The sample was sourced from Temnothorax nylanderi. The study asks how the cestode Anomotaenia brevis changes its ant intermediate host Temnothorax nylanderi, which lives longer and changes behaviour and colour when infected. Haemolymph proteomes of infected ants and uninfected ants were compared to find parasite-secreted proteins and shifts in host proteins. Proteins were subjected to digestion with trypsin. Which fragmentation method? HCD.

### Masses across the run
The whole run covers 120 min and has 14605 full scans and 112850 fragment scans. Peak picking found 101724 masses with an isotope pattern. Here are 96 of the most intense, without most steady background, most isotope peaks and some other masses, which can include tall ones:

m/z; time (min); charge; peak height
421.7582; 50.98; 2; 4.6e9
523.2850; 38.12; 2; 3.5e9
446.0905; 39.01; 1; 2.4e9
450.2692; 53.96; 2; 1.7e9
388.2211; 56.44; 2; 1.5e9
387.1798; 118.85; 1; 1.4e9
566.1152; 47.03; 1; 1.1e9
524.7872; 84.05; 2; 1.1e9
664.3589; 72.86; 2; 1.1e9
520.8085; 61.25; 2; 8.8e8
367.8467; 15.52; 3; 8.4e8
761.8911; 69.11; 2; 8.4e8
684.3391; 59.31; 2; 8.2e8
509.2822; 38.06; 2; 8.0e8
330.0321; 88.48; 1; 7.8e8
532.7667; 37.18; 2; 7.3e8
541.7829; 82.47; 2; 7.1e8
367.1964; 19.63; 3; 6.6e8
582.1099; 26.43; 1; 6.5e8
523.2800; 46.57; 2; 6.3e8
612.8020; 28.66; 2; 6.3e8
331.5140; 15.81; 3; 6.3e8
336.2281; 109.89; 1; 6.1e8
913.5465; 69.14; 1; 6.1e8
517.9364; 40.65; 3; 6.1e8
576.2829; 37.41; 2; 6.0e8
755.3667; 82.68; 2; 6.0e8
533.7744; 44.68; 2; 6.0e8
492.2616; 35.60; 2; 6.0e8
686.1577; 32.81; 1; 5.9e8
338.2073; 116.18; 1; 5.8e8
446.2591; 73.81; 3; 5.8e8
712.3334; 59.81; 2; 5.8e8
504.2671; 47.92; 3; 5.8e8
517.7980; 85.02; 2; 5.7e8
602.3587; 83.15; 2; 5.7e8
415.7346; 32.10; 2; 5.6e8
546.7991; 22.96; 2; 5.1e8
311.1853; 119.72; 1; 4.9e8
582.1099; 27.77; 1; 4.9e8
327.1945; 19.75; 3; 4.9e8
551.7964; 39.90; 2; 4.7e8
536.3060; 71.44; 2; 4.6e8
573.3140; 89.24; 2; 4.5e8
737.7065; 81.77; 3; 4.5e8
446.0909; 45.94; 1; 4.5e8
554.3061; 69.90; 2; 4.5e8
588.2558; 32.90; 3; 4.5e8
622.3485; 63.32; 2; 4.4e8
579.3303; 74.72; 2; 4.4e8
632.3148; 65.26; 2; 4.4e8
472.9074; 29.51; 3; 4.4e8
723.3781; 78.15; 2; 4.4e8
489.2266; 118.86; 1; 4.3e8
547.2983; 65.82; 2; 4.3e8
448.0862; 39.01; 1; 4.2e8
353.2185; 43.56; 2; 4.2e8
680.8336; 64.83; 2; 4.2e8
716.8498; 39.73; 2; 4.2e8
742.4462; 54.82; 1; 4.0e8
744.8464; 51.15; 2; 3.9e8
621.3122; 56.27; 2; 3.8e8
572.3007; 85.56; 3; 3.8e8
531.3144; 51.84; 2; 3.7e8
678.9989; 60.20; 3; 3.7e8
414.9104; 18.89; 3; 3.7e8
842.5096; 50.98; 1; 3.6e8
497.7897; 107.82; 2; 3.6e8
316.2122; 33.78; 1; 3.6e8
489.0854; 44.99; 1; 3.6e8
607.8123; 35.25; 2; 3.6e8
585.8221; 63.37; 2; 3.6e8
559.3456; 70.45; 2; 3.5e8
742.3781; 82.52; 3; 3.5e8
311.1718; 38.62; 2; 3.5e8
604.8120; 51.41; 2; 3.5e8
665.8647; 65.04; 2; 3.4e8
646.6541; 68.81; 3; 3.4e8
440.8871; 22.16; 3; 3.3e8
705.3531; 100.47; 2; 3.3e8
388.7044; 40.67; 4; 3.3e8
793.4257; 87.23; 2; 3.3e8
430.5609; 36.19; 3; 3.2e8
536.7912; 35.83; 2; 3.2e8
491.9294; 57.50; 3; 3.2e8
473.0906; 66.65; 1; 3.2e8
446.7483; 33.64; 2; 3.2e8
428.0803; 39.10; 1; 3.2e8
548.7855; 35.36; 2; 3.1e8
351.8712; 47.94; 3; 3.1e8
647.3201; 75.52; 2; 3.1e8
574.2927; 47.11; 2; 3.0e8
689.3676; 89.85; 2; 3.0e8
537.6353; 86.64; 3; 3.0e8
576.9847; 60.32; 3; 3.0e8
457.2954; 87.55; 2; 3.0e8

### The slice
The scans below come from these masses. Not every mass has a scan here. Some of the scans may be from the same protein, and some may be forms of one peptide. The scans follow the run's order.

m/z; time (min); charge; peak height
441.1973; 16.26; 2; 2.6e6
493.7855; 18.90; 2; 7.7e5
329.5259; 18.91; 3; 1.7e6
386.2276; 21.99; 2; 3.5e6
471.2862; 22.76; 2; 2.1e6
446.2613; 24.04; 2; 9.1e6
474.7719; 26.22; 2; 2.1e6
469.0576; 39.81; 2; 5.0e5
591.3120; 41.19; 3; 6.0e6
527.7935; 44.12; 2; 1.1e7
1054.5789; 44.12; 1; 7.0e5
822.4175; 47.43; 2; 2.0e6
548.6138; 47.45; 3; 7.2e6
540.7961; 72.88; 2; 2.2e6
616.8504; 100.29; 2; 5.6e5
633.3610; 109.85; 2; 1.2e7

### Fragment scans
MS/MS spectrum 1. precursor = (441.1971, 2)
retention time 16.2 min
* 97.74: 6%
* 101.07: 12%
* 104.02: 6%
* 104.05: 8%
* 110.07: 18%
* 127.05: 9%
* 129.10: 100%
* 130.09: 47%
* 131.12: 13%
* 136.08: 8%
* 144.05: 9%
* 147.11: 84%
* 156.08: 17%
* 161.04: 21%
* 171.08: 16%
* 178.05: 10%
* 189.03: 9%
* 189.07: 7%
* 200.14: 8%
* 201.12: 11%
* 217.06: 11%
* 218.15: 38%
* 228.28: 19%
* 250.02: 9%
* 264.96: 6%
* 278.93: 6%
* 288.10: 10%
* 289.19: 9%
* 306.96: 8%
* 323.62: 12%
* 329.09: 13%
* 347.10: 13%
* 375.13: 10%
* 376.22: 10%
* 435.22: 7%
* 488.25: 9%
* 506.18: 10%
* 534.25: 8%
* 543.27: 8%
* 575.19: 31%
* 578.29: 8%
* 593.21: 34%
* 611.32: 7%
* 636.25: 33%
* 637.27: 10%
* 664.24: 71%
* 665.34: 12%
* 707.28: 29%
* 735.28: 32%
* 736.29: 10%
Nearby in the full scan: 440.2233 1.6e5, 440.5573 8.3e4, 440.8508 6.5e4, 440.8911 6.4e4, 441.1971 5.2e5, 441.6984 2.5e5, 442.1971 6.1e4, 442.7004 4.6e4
Fragment matches:
| m/z | ion |
|---|---|
| 147.11 | y1+ +K |
| 218.15 | y2+ +A |
| 289.19 | y3+ +A |
| 376.22 | y4+ +S |
| 578.29 | y6+ +AM |
| 217.06 | b2+ +M(ox)S(-h2o) |
| 375.13 | b4+ +SA |
| 506.18 | b5+ +M |
| 593.21 | b6+ +S |
| 664.24 | b7+ +A |
| 735.28 | b8+ +A |
| 129.10 | y1-H2O+ |
| 130.09 | y1-NH3+ |
| 200.14 | y2-H2O+ |
| 201.12 | y2-NH3+ |
| 575.19 | b6-H2O+ |
| 189.07 | a2+ |
| 636.25 | a7+ |
| 707.28 | a8+ |
| 104.05 | immonium M |
Potential peptides:
- M(ox)S(-h2o)SAMSAAK: 65%
- M(ox)SS(-h2o)AMSAAK: 25%
The peaks do not settle the modification site.
Protein: Malate dehydrogenase (LOC112458768, A0A6J1Q7V6, Temnothorax curvispinosus)

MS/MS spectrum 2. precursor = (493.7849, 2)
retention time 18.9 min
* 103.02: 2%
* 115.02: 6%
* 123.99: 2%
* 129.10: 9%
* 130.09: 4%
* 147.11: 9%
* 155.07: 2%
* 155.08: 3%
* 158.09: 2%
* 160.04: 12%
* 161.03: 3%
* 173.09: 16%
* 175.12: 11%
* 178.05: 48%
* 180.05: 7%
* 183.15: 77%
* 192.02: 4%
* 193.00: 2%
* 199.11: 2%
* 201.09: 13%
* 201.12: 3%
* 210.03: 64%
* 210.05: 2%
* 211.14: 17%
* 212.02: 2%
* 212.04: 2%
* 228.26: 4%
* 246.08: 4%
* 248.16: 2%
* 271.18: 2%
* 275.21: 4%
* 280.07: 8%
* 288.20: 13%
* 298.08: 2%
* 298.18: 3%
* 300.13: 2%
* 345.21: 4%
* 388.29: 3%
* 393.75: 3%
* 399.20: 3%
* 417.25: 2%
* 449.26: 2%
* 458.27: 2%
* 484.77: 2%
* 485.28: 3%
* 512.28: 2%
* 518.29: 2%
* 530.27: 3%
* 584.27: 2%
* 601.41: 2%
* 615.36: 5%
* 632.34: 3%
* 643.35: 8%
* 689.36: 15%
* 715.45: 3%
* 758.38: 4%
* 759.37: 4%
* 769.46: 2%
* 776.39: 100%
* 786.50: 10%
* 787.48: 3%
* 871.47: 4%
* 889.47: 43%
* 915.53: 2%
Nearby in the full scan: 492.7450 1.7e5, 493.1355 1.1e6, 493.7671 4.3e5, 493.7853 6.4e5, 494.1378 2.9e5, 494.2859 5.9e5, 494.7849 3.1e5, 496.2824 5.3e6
Fragment matches:
| m/z | ion |
|---|---|
| 147.11 | y1+ +K |
| 275.21 | y2+ +K |
| 388.29 | y3+ +L |
| 601.41 | y5+ +NV |
| 715.45 | y6+ +N |
| 393.75 | y7++ +A |
| 915.53 | y8+ +E |
| 458.27 | y8++ |
| 201.09 | b2+ +AE |
| 129.10 | y1-H2O+ |
| 130.09 | y1-NH3+ |
| 769.46 | y7-NH3+ |
| 449.26 | y8-H2O++ |
| 173.09 | a2+ |
| 485.28 | p-NH3++ |
Potential peptides:
- AEANNVLKK: 90%
Protein: Malate dehydrogenase (LOC112458768, A0A6J1Q7V6, Temnothorax curvispinosus)

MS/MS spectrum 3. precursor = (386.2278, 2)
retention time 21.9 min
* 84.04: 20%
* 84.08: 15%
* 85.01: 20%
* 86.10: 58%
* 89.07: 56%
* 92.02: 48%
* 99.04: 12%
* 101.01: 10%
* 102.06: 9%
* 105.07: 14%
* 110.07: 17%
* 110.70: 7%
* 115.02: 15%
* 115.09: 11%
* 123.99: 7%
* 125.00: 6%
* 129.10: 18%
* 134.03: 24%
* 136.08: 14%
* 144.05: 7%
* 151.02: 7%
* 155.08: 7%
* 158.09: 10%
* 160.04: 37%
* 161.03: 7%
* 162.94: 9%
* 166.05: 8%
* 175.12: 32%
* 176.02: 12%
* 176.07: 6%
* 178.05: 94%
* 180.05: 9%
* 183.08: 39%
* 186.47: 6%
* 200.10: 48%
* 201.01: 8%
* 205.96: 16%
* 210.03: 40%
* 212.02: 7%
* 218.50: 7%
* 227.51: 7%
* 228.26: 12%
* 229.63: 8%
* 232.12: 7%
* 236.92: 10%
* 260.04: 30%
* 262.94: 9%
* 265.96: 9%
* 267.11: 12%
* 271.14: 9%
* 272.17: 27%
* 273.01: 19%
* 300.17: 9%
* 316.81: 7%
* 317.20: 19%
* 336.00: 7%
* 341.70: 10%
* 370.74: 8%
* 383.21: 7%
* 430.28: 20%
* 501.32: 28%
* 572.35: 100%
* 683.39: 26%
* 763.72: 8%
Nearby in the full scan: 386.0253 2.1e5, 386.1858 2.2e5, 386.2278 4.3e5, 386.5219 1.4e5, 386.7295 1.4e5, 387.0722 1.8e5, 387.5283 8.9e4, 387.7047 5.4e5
Fragment matches:
| m/z | ion |
|---|---|
| 175.12 | y1+ +R |
| 317.20 | y3+ +AA |
| 430.28 | y4+ +L |
| 501.32 | y5+ +A |
| 572.35 | y6+ +A |
| 200.10 | b2+ +AQ |
| 271.14 | b3+ +A |
| 158.09 | y1-NH3+ |
| 300.17 | y3-NH3+ |
| 683.39 | y7-NH3+ |
| 183.08 | b2-NH3+ |
| 84.04 | immonium Q-NH3 |
| 86.10 | immonium L/I |
Potential peptides:
- AQAALAAR: 99%
Protein: Malate dehydrogenase (LOC112458768, A0A6J1Q7V6, Temnothorax curvispinosus)

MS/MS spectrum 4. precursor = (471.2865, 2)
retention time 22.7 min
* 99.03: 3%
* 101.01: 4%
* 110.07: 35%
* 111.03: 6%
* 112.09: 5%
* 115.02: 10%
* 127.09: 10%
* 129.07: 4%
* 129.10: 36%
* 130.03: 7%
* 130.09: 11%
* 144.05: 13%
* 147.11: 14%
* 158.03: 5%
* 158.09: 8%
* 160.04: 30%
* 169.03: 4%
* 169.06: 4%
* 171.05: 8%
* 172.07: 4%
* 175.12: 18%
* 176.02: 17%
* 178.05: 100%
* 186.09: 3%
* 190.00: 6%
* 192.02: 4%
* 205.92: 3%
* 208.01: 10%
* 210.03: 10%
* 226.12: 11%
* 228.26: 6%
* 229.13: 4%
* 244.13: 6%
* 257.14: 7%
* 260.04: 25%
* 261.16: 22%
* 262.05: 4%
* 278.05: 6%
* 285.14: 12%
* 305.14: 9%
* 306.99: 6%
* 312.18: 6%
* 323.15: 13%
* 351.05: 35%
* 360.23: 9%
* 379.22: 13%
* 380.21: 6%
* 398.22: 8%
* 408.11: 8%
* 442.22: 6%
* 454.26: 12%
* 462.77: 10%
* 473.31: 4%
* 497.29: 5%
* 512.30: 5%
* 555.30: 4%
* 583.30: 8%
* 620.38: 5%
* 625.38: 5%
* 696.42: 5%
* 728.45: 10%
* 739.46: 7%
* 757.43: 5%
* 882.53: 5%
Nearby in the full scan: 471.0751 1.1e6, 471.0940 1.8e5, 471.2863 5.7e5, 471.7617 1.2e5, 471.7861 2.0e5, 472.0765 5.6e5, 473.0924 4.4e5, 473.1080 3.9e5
Fragment matches: no assignments
Potential peptides: not identified

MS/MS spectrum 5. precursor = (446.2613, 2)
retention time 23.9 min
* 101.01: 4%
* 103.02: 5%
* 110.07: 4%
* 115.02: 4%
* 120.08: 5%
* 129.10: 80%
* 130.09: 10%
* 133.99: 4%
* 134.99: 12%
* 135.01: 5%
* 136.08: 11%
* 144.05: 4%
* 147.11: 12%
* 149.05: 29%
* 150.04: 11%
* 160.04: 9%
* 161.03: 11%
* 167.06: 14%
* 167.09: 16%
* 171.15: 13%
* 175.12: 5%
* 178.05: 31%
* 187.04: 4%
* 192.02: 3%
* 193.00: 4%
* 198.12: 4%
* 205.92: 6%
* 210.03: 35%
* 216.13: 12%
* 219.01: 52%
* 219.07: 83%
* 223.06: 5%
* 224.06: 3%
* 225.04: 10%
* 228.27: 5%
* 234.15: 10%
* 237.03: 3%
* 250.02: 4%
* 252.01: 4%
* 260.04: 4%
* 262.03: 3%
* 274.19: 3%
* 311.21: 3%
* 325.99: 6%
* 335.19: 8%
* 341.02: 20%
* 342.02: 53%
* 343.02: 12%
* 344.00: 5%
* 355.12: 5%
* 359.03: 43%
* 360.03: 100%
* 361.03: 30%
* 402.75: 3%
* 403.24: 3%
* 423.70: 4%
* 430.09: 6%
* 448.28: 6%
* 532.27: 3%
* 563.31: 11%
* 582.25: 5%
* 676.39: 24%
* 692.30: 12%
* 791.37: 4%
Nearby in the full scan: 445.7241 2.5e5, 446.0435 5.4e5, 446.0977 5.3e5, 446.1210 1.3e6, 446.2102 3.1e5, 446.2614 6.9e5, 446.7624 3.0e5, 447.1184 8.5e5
Fragment matches:
| m/z | ion |
|---|---|
| 147.11 | y1+ +K |
| 234.15 | y2+ +S |
| 335.19 | y3+ +T |
| 448.28 | y4+ +I |
| 563.31 | y5+ +D |
| 676.39 | y6+ +L |
| 402.75 | y7++ +K |
| 216.13 | b2+ +SK |
| 129.10 | y1-H2O+ |
| 130.09 | y1-NH3+ |
| 198.12 | b2-H2O+ |
| 311.21 | b3-H2O+ |
Potential peptides:
- SKLDITSK: 90%
Protein: Malate dehydrogenase (LOC112458768, A0A6J1Q7V6, Temnothorax curvispinosus)

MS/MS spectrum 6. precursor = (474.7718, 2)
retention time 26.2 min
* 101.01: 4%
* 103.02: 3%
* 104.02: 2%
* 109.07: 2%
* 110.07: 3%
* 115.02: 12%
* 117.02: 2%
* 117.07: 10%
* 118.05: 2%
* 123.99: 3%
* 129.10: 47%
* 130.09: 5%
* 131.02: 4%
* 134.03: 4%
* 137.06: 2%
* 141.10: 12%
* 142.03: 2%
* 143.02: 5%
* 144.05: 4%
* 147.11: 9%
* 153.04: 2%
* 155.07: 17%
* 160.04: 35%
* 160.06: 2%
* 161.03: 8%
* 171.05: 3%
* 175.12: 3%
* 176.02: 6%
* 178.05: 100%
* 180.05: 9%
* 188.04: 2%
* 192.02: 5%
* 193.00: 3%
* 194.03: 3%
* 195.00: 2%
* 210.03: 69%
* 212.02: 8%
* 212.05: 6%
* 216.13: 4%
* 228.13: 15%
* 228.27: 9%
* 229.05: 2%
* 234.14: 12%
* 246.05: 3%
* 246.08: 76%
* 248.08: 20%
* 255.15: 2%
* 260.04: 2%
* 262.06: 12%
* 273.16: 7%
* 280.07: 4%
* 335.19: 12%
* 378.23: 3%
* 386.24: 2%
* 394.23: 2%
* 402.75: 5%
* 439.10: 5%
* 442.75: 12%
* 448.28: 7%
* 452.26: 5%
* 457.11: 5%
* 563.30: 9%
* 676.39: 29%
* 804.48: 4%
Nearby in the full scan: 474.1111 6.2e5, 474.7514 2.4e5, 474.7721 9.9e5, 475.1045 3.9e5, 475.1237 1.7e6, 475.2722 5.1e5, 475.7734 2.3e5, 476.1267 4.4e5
Against scan 5, this peptide measures about 57.02 Da heavier. Recurring here: that scan's y1+, y2+, y3+, y4+, y5+, y6+ and y7++. Shifted by that mass: scan 5's b2+ to 273.16.
Fragment matches:
| m/z | ion |
|---|---|
| 147.11 | y1+ +K |
| 234.14 | y2+ +S |
| 335.19 | y3+ +T |
| 448.28 | y4+ +I |
| 563.30 | y5+ +D |
| 676.39 | y6+ +L |
| 804.48 | y7+ +K |
| 402.75 | y7++ |
| 273.16 | b2+ +(cam)-SK |
| 386.24 | b3+ +L |
| 129.10 | y1-H2O+ |
| 130.09 | y1-NH3+ |
| 216.13 | y2-H2O+ |
| 394.23 | y7-NH3++ |
| 255.15 | b2-H2O+ |
| 117.07 | a1+ |
Potential peptides:
- (cam)-SKLDITSK: 90%
Protein: Malate dehydrogenase (LOC112458768, A0A6J1Q7V6, Temnothorax curvispinosus)

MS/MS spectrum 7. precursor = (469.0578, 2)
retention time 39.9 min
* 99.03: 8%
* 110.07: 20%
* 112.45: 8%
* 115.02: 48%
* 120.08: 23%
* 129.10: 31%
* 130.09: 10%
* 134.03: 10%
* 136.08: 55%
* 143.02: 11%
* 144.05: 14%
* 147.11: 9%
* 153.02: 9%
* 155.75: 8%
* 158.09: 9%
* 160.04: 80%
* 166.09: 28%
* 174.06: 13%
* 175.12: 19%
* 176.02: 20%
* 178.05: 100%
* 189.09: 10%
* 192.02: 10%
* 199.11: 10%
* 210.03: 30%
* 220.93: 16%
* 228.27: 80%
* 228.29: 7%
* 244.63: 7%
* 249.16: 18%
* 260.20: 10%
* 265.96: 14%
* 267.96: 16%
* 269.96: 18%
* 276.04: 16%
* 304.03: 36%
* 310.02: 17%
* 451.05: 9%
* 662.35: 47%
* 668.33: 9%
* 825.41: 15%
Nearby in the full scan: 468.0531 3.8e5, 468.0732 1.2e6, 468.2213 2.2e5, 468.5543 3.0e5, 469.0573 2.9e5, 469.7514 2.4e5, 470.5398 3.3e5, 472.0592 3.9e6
Fragment matches: no assignments
Potential peptides: unidentified

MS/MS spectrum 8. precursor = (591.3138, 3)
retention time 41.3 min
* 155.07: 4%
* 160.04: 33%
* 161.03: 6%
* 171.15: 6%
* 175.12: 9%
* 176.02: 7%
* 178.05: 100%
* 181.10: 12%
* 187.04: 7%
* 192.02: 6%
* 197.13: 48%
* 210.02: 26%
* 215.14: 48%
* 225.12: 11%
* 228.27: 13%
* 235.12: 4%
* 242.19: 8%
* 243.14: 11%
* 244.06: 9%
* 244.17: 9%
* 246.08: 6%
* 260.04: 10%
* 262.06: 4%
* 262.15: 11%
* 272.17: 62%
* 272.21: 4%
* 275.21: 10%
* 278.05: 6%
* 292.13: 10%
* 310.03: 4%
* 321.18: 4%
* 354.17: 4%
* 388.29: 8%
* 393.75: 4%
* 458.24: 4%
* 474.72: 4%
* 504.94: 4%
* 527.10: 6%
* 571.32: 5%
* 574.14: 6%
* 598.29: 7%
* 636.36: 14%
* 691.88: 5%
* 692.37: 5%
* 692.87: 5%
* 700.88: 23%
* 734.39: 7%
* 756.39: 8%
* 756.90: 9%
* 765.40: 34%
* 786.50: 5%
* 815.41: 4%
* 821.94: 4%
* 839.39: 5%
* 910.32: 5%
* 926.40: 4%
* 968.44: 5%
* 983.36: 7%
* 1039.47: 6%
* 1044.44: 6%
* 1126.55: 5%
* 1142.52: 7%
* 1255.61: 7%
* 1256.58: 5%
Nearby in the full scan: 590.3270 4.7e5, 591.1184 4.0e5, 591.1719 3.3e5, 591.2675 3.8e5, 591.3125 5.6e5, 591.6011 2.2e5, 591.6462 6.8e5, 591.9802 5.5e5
Relative to scan 2, this peptide measures about 785.36 Da heavier. The peaks in common include that scan's y2+, y3+ and y7++.
Fragment matches:
| m/z | ion |
|---|---|
| 275.21 | y2+ +KK |
| 388.29 | y3+ +L |
| 393.75 | y7++ |
| 636.36 | y11++ |
| 700.88 | y12++ +E |
| 765.40 | y13++ +E |
| 821.94 | y14++ +L |
| 243.14 | b2+ +EL |
| 691.88 | y12-H2O++ |
| 692.37 | y12-NH3++ |
| 756.39 | y13-H2O++ |
| 225.12 | b2-H2O+ |
| 354.17 | b3-H2O+ |
| 839.39 | b7-H2O+ |
| 968.44 | b8-H2O+ |
| 1039.47 | b9-H2O+ |
| 215.14 | a2+ |
| 692.87 | y12-NH3++ iso1 |
| 756.90 | y13-H2O++ iso1 |
Potential peptides:
- ELEEERAEANNVLKK: 99%
Protein: Malate dehydrogenase (LOC112458768, A0A6J1Q7V6, Temnothorax curvispinosus)

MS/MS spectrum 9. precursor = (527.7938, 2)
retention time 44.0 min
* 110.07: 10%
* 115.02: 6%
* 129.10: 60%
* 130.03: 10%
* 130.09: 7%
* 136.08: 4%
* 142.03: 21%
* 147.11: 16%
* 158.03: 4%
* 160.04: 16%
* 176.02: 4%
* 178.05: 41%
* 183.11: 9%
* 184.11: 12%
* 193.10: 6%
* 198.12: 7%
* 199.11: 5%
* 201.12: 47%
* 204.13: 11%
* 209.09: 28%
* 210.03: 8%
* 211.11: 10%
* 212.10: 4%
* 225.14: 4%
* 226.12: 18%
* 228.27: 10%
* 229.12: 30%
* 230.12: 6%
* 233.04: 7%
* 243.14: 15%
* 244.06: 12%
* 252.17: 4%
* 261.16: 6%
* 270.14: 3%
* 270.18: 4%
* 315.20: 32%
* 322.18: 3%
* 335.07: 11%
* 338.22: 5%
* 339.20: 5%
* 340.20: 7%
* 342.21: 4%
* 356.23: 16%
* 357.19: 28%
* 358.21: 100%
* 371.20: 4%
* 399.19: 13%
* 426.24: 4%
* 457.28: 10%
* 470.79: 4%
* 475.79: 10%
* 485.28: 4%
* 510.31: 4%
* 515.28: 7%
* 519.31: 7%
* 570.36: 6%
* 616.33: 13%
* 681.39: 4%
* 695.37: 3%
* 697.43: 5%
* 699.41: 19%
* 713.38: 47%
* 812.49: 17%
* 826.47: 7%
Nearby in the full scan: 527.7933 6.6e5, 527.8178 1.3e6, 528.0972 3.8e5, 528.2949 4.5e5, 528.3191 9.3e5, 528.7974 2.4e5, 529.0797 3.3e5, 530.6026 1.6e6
Fragment matches:
| m/z | ion |
|---|---|
| 147.11 | y1+ +K |
| 315.20 | y3+ +PA |
| 515.28 | y5+ +AE |
| 616.33 | y6+ +T |
| 713.38 | y7+ +P |
| 357.19 | y7++ |
| 826.47 | y8+ +L |
| 229.12 | b2+ +EV |
| 342.21 | b3+ +L |
| 129.10 | y1-H2O+ |
| 130.09 | y1-NH3+ |
| 426.24 | y4-H2O+ |
| 695.37 | y7-H2O+ |
| 211.11 | b2-H2O+ |
| 201.12 | a2+ |
| 270.14 | PTA internal |
| 399.19 | PTAE internal |
Potential peptides:
- EVLPTAEPAK: 99%
Protein: Malate dehydrogenase (LOC112458768, A0A6J1Q7V6, Temnothorax curvispinosus)
Probable co-eluting peptide: NKLELVPGGK (2+, m/z 527.82): y2+ 204.13, b2+ 243.14, y3+ 261.16, y4+ 358.21, y5+ 457.28, y6+ 570.36, y7+ 699.41, y8+ 812.49

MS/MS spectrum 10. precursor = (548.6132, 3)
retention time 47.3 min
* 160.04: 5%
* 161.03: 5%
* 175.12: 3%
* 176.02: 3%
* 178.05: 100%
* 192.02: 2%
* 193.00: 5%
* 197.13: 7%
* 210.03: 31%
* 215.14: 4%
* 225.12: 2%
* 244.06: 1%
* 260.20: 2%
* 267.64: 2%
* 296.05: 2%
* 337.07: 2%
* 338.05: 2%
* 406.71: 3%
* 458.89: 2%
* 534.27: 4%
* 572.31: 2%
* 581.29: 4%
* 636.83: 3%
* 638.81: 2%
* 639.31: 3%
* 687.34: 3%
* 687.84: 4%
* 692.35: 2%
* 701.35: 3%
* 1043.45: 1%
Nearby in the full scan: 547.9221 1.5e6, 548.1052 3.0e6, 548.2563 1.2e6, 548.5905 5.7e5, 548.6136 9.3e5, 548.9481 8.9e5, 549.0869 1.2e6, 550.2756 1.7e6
Relative to scan 8, the neutral mass is about 128.10 Da lighter. Moved by the same mass, divided by the ion's charge: that scan's y3+ to 260.20 (y2+ here), y11++ to 572.31 (y10++ here), y12++ to 636.83 (y11++ here), y13++ to 701.35 (y12++ here).
Fragment matches:
| m/z | ion |
|---|---|
| 260.20 | y2+ +LK |
| 572.31 | y10++ |
| 636.83 | y11++ +E |
| 701.35 | y12++ +E |
| 692.35 | y12-H2O++ |
| 225.12 | b2-H2O+ |
| 215.14 | a2+ |
Potential peptides:
- ELEEERAEANNVLK: 90%
Protein: Malate dehydrogenase (LOC112458768, A0A6J1Q7V6, Temnothorax curvispinosus)

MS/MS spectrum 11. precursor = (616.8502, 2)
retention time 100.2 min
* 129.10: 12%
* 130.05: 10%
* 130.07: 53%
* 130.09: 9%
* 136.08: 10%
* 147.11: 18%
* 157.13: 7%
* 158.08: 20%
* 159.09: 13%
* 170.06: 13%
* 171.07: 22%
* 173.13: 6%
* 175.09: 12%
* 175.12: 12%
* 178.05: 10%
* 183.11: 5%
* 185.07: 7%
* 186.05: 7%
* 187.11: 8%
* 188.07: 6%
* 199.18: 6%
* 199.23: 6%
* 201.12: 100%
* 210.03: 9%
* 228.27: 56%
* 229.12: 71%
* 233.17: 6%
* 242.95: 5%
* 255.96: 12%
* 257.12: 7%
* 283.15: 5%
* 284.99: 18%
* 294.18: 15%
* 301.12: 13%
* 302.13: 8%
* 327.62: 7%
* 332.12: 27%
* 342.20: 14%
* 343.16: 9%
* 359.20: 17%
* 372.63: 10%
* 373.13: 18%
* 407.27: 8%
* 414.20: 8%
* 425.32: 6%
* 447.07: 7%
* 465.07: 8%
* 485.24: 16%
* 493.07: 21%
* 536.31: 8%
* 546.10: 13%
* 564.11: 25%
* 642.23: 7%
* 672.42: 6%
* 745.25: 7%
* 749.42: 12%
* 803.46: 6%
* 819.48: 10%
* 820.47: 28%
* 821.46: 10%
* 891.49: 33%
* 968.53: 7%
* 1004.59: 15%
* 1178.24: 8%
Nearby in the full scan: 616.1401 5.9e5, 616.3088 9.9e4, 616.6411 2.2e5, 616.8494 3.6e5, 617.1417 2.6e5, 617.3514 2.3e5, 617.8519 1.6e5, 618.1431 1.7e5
Fragment matches:
| m/z | ion |
|---|---|
| 147.11 | y1+ +K |
| 294.18 | y2+ +F |
| 407.27 | y3+ +I |
| 536.31 | y4+ +E |
| 749.42 | y6+ +NV |
| 820.47 | y7+ +A |
| 891.49 | y8+ +A |
| 1004.59 | y9+ +L |
| 229.12 | b2+ +DL |
| 342.20 | b3+ +L |
| 129.10 | y1-H2O+ |
| 130.09 | y1-NH3+ |
| 201.12 | a2+ |
| 414.20 | ANVE internal |
Potential peptides:
- DLLAANVEIFK: 99%
Protein: Malate dehydrogenase (LOC112458768, A0A6J1Q7V6, Temnothorax curvispinosus)

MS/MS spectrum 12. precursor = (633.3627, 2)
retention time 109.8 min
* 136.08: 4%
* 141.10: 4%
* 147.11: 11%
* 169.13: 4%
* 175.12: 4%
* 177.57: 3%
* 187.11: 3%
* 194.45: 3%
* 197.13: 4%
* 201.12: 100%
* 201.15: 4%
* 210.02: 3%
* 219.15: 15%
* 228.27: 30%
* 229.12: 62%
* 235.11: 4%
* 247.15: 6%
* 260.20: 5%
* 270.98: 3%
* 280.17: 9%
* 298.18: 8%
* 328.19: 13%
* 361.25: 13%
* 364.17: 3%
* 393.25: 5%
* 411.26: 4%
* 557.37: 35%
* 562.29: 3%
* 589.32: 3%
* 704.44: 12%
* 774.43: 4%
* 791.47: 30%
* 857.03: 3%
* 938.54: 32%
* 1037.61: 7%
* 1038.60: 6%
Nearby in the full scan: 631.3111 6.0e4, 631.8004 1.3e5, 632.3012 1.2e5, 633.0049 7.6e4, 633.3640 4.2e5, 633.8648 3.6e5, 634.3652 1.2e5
Fragment matches:
| m/z | ion |
|---|---|
| 147.11 | y1+ +K |
| 260.20 | y2+ +I |
| 361.25 | y3+ +T |
| 557.37 | y5+ +PV |
| 704.44 | y6+ +F |
| 791.47 | y7+ +S |
| 938.54 | y8+ +F |
| 1037.61 | y9+ +V |
| 229.12 | b2+ +DI |
| 328.19 | b3+ +V |
| 562.29 | b5+ +FS |
| 201.12 | a2+ |
| 169.13 | PV-CO internal |
| 197.13 | PV internal |
| 219.15 | VF-CO internal |
| 235.11 | FS internal |
| 247.15 | VF internal |
| 280.17 | PVT-H2O internal |
| 298.18 | PVT internal |
| 411.26 | PVTI internal |
Potential peptides:
- DIVFSFPVTIK: 99%
Protein: Malate dehydrogenase (LOC112458768, A0A6J1Q7V6, Temnothorax curvispinosus)

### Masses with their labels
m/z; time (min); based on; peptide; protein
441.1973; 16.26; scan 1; M(ox)S(-h2o)SAMSAAK (site uncertain); Malate dehydrogenase (A0A6J1Q7V6)
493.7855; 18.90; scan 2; AEANNVLKK; Malate dehydrogenase (A0A6J1Q7V6)
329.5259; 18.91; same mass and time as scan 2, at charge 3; AEANNVLKK; Malate dehydrogenase (A0A6J1Q7V6)
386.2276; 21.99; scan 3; AQAALAAR; Malate dehydrogenase (A0A6J1Q7V6)
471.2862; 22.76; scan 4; unknown; -
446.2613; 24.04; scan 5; SKLDITSK; Malate dehydrogenase (A0A6J1Q7V6)
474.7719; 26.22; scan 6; (cam)-SKLDITSK; Malate dehydrogenase (A0A6J1Q7V6)
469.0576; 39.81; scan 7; unknown; -
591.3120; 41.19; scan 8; ELEEERAEANNVLKK; Malate dehydrogenase (A0A6J1Q7V6)
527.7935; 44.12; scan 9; EVLPTAEPAK; Malate dehydrogenase (A0A6J1Q7V6)
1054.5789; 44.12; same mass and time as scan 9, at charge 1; EVLPTAEPAK; Malate dehydrogenase (A0A6J1Q7V6)
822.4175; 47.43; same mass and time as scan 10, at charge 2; ELEEERAEANNVLK; Malate dehydrogenase (A0A6J1Q7V6)
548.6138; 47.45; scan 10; ELEEERAEANNVLK; Malate dehydrogenase (A0A6J1Q7V6)
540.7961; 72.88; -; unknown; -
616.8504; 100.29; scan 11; DLLAANVEIFK; Malate dehydrogenase (A0A6J1Q7V6)
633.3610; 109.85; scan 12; DIVFSFPVTIK; Malate dehydrogenase (A0A6J1Q7V6)

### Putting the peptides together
- Scans 1, 2, 3, 5, 6, 8, 9, 10, 11 and 12: 9 peptides of Malate dehydrogenase (LOC112458768, A0A6J1Q7V6, Temnothorax curvispinosus). These scans cover residues 67-76, 100-110, 163-170, 240-248, 282-292 and 310-332 of its 332 residues.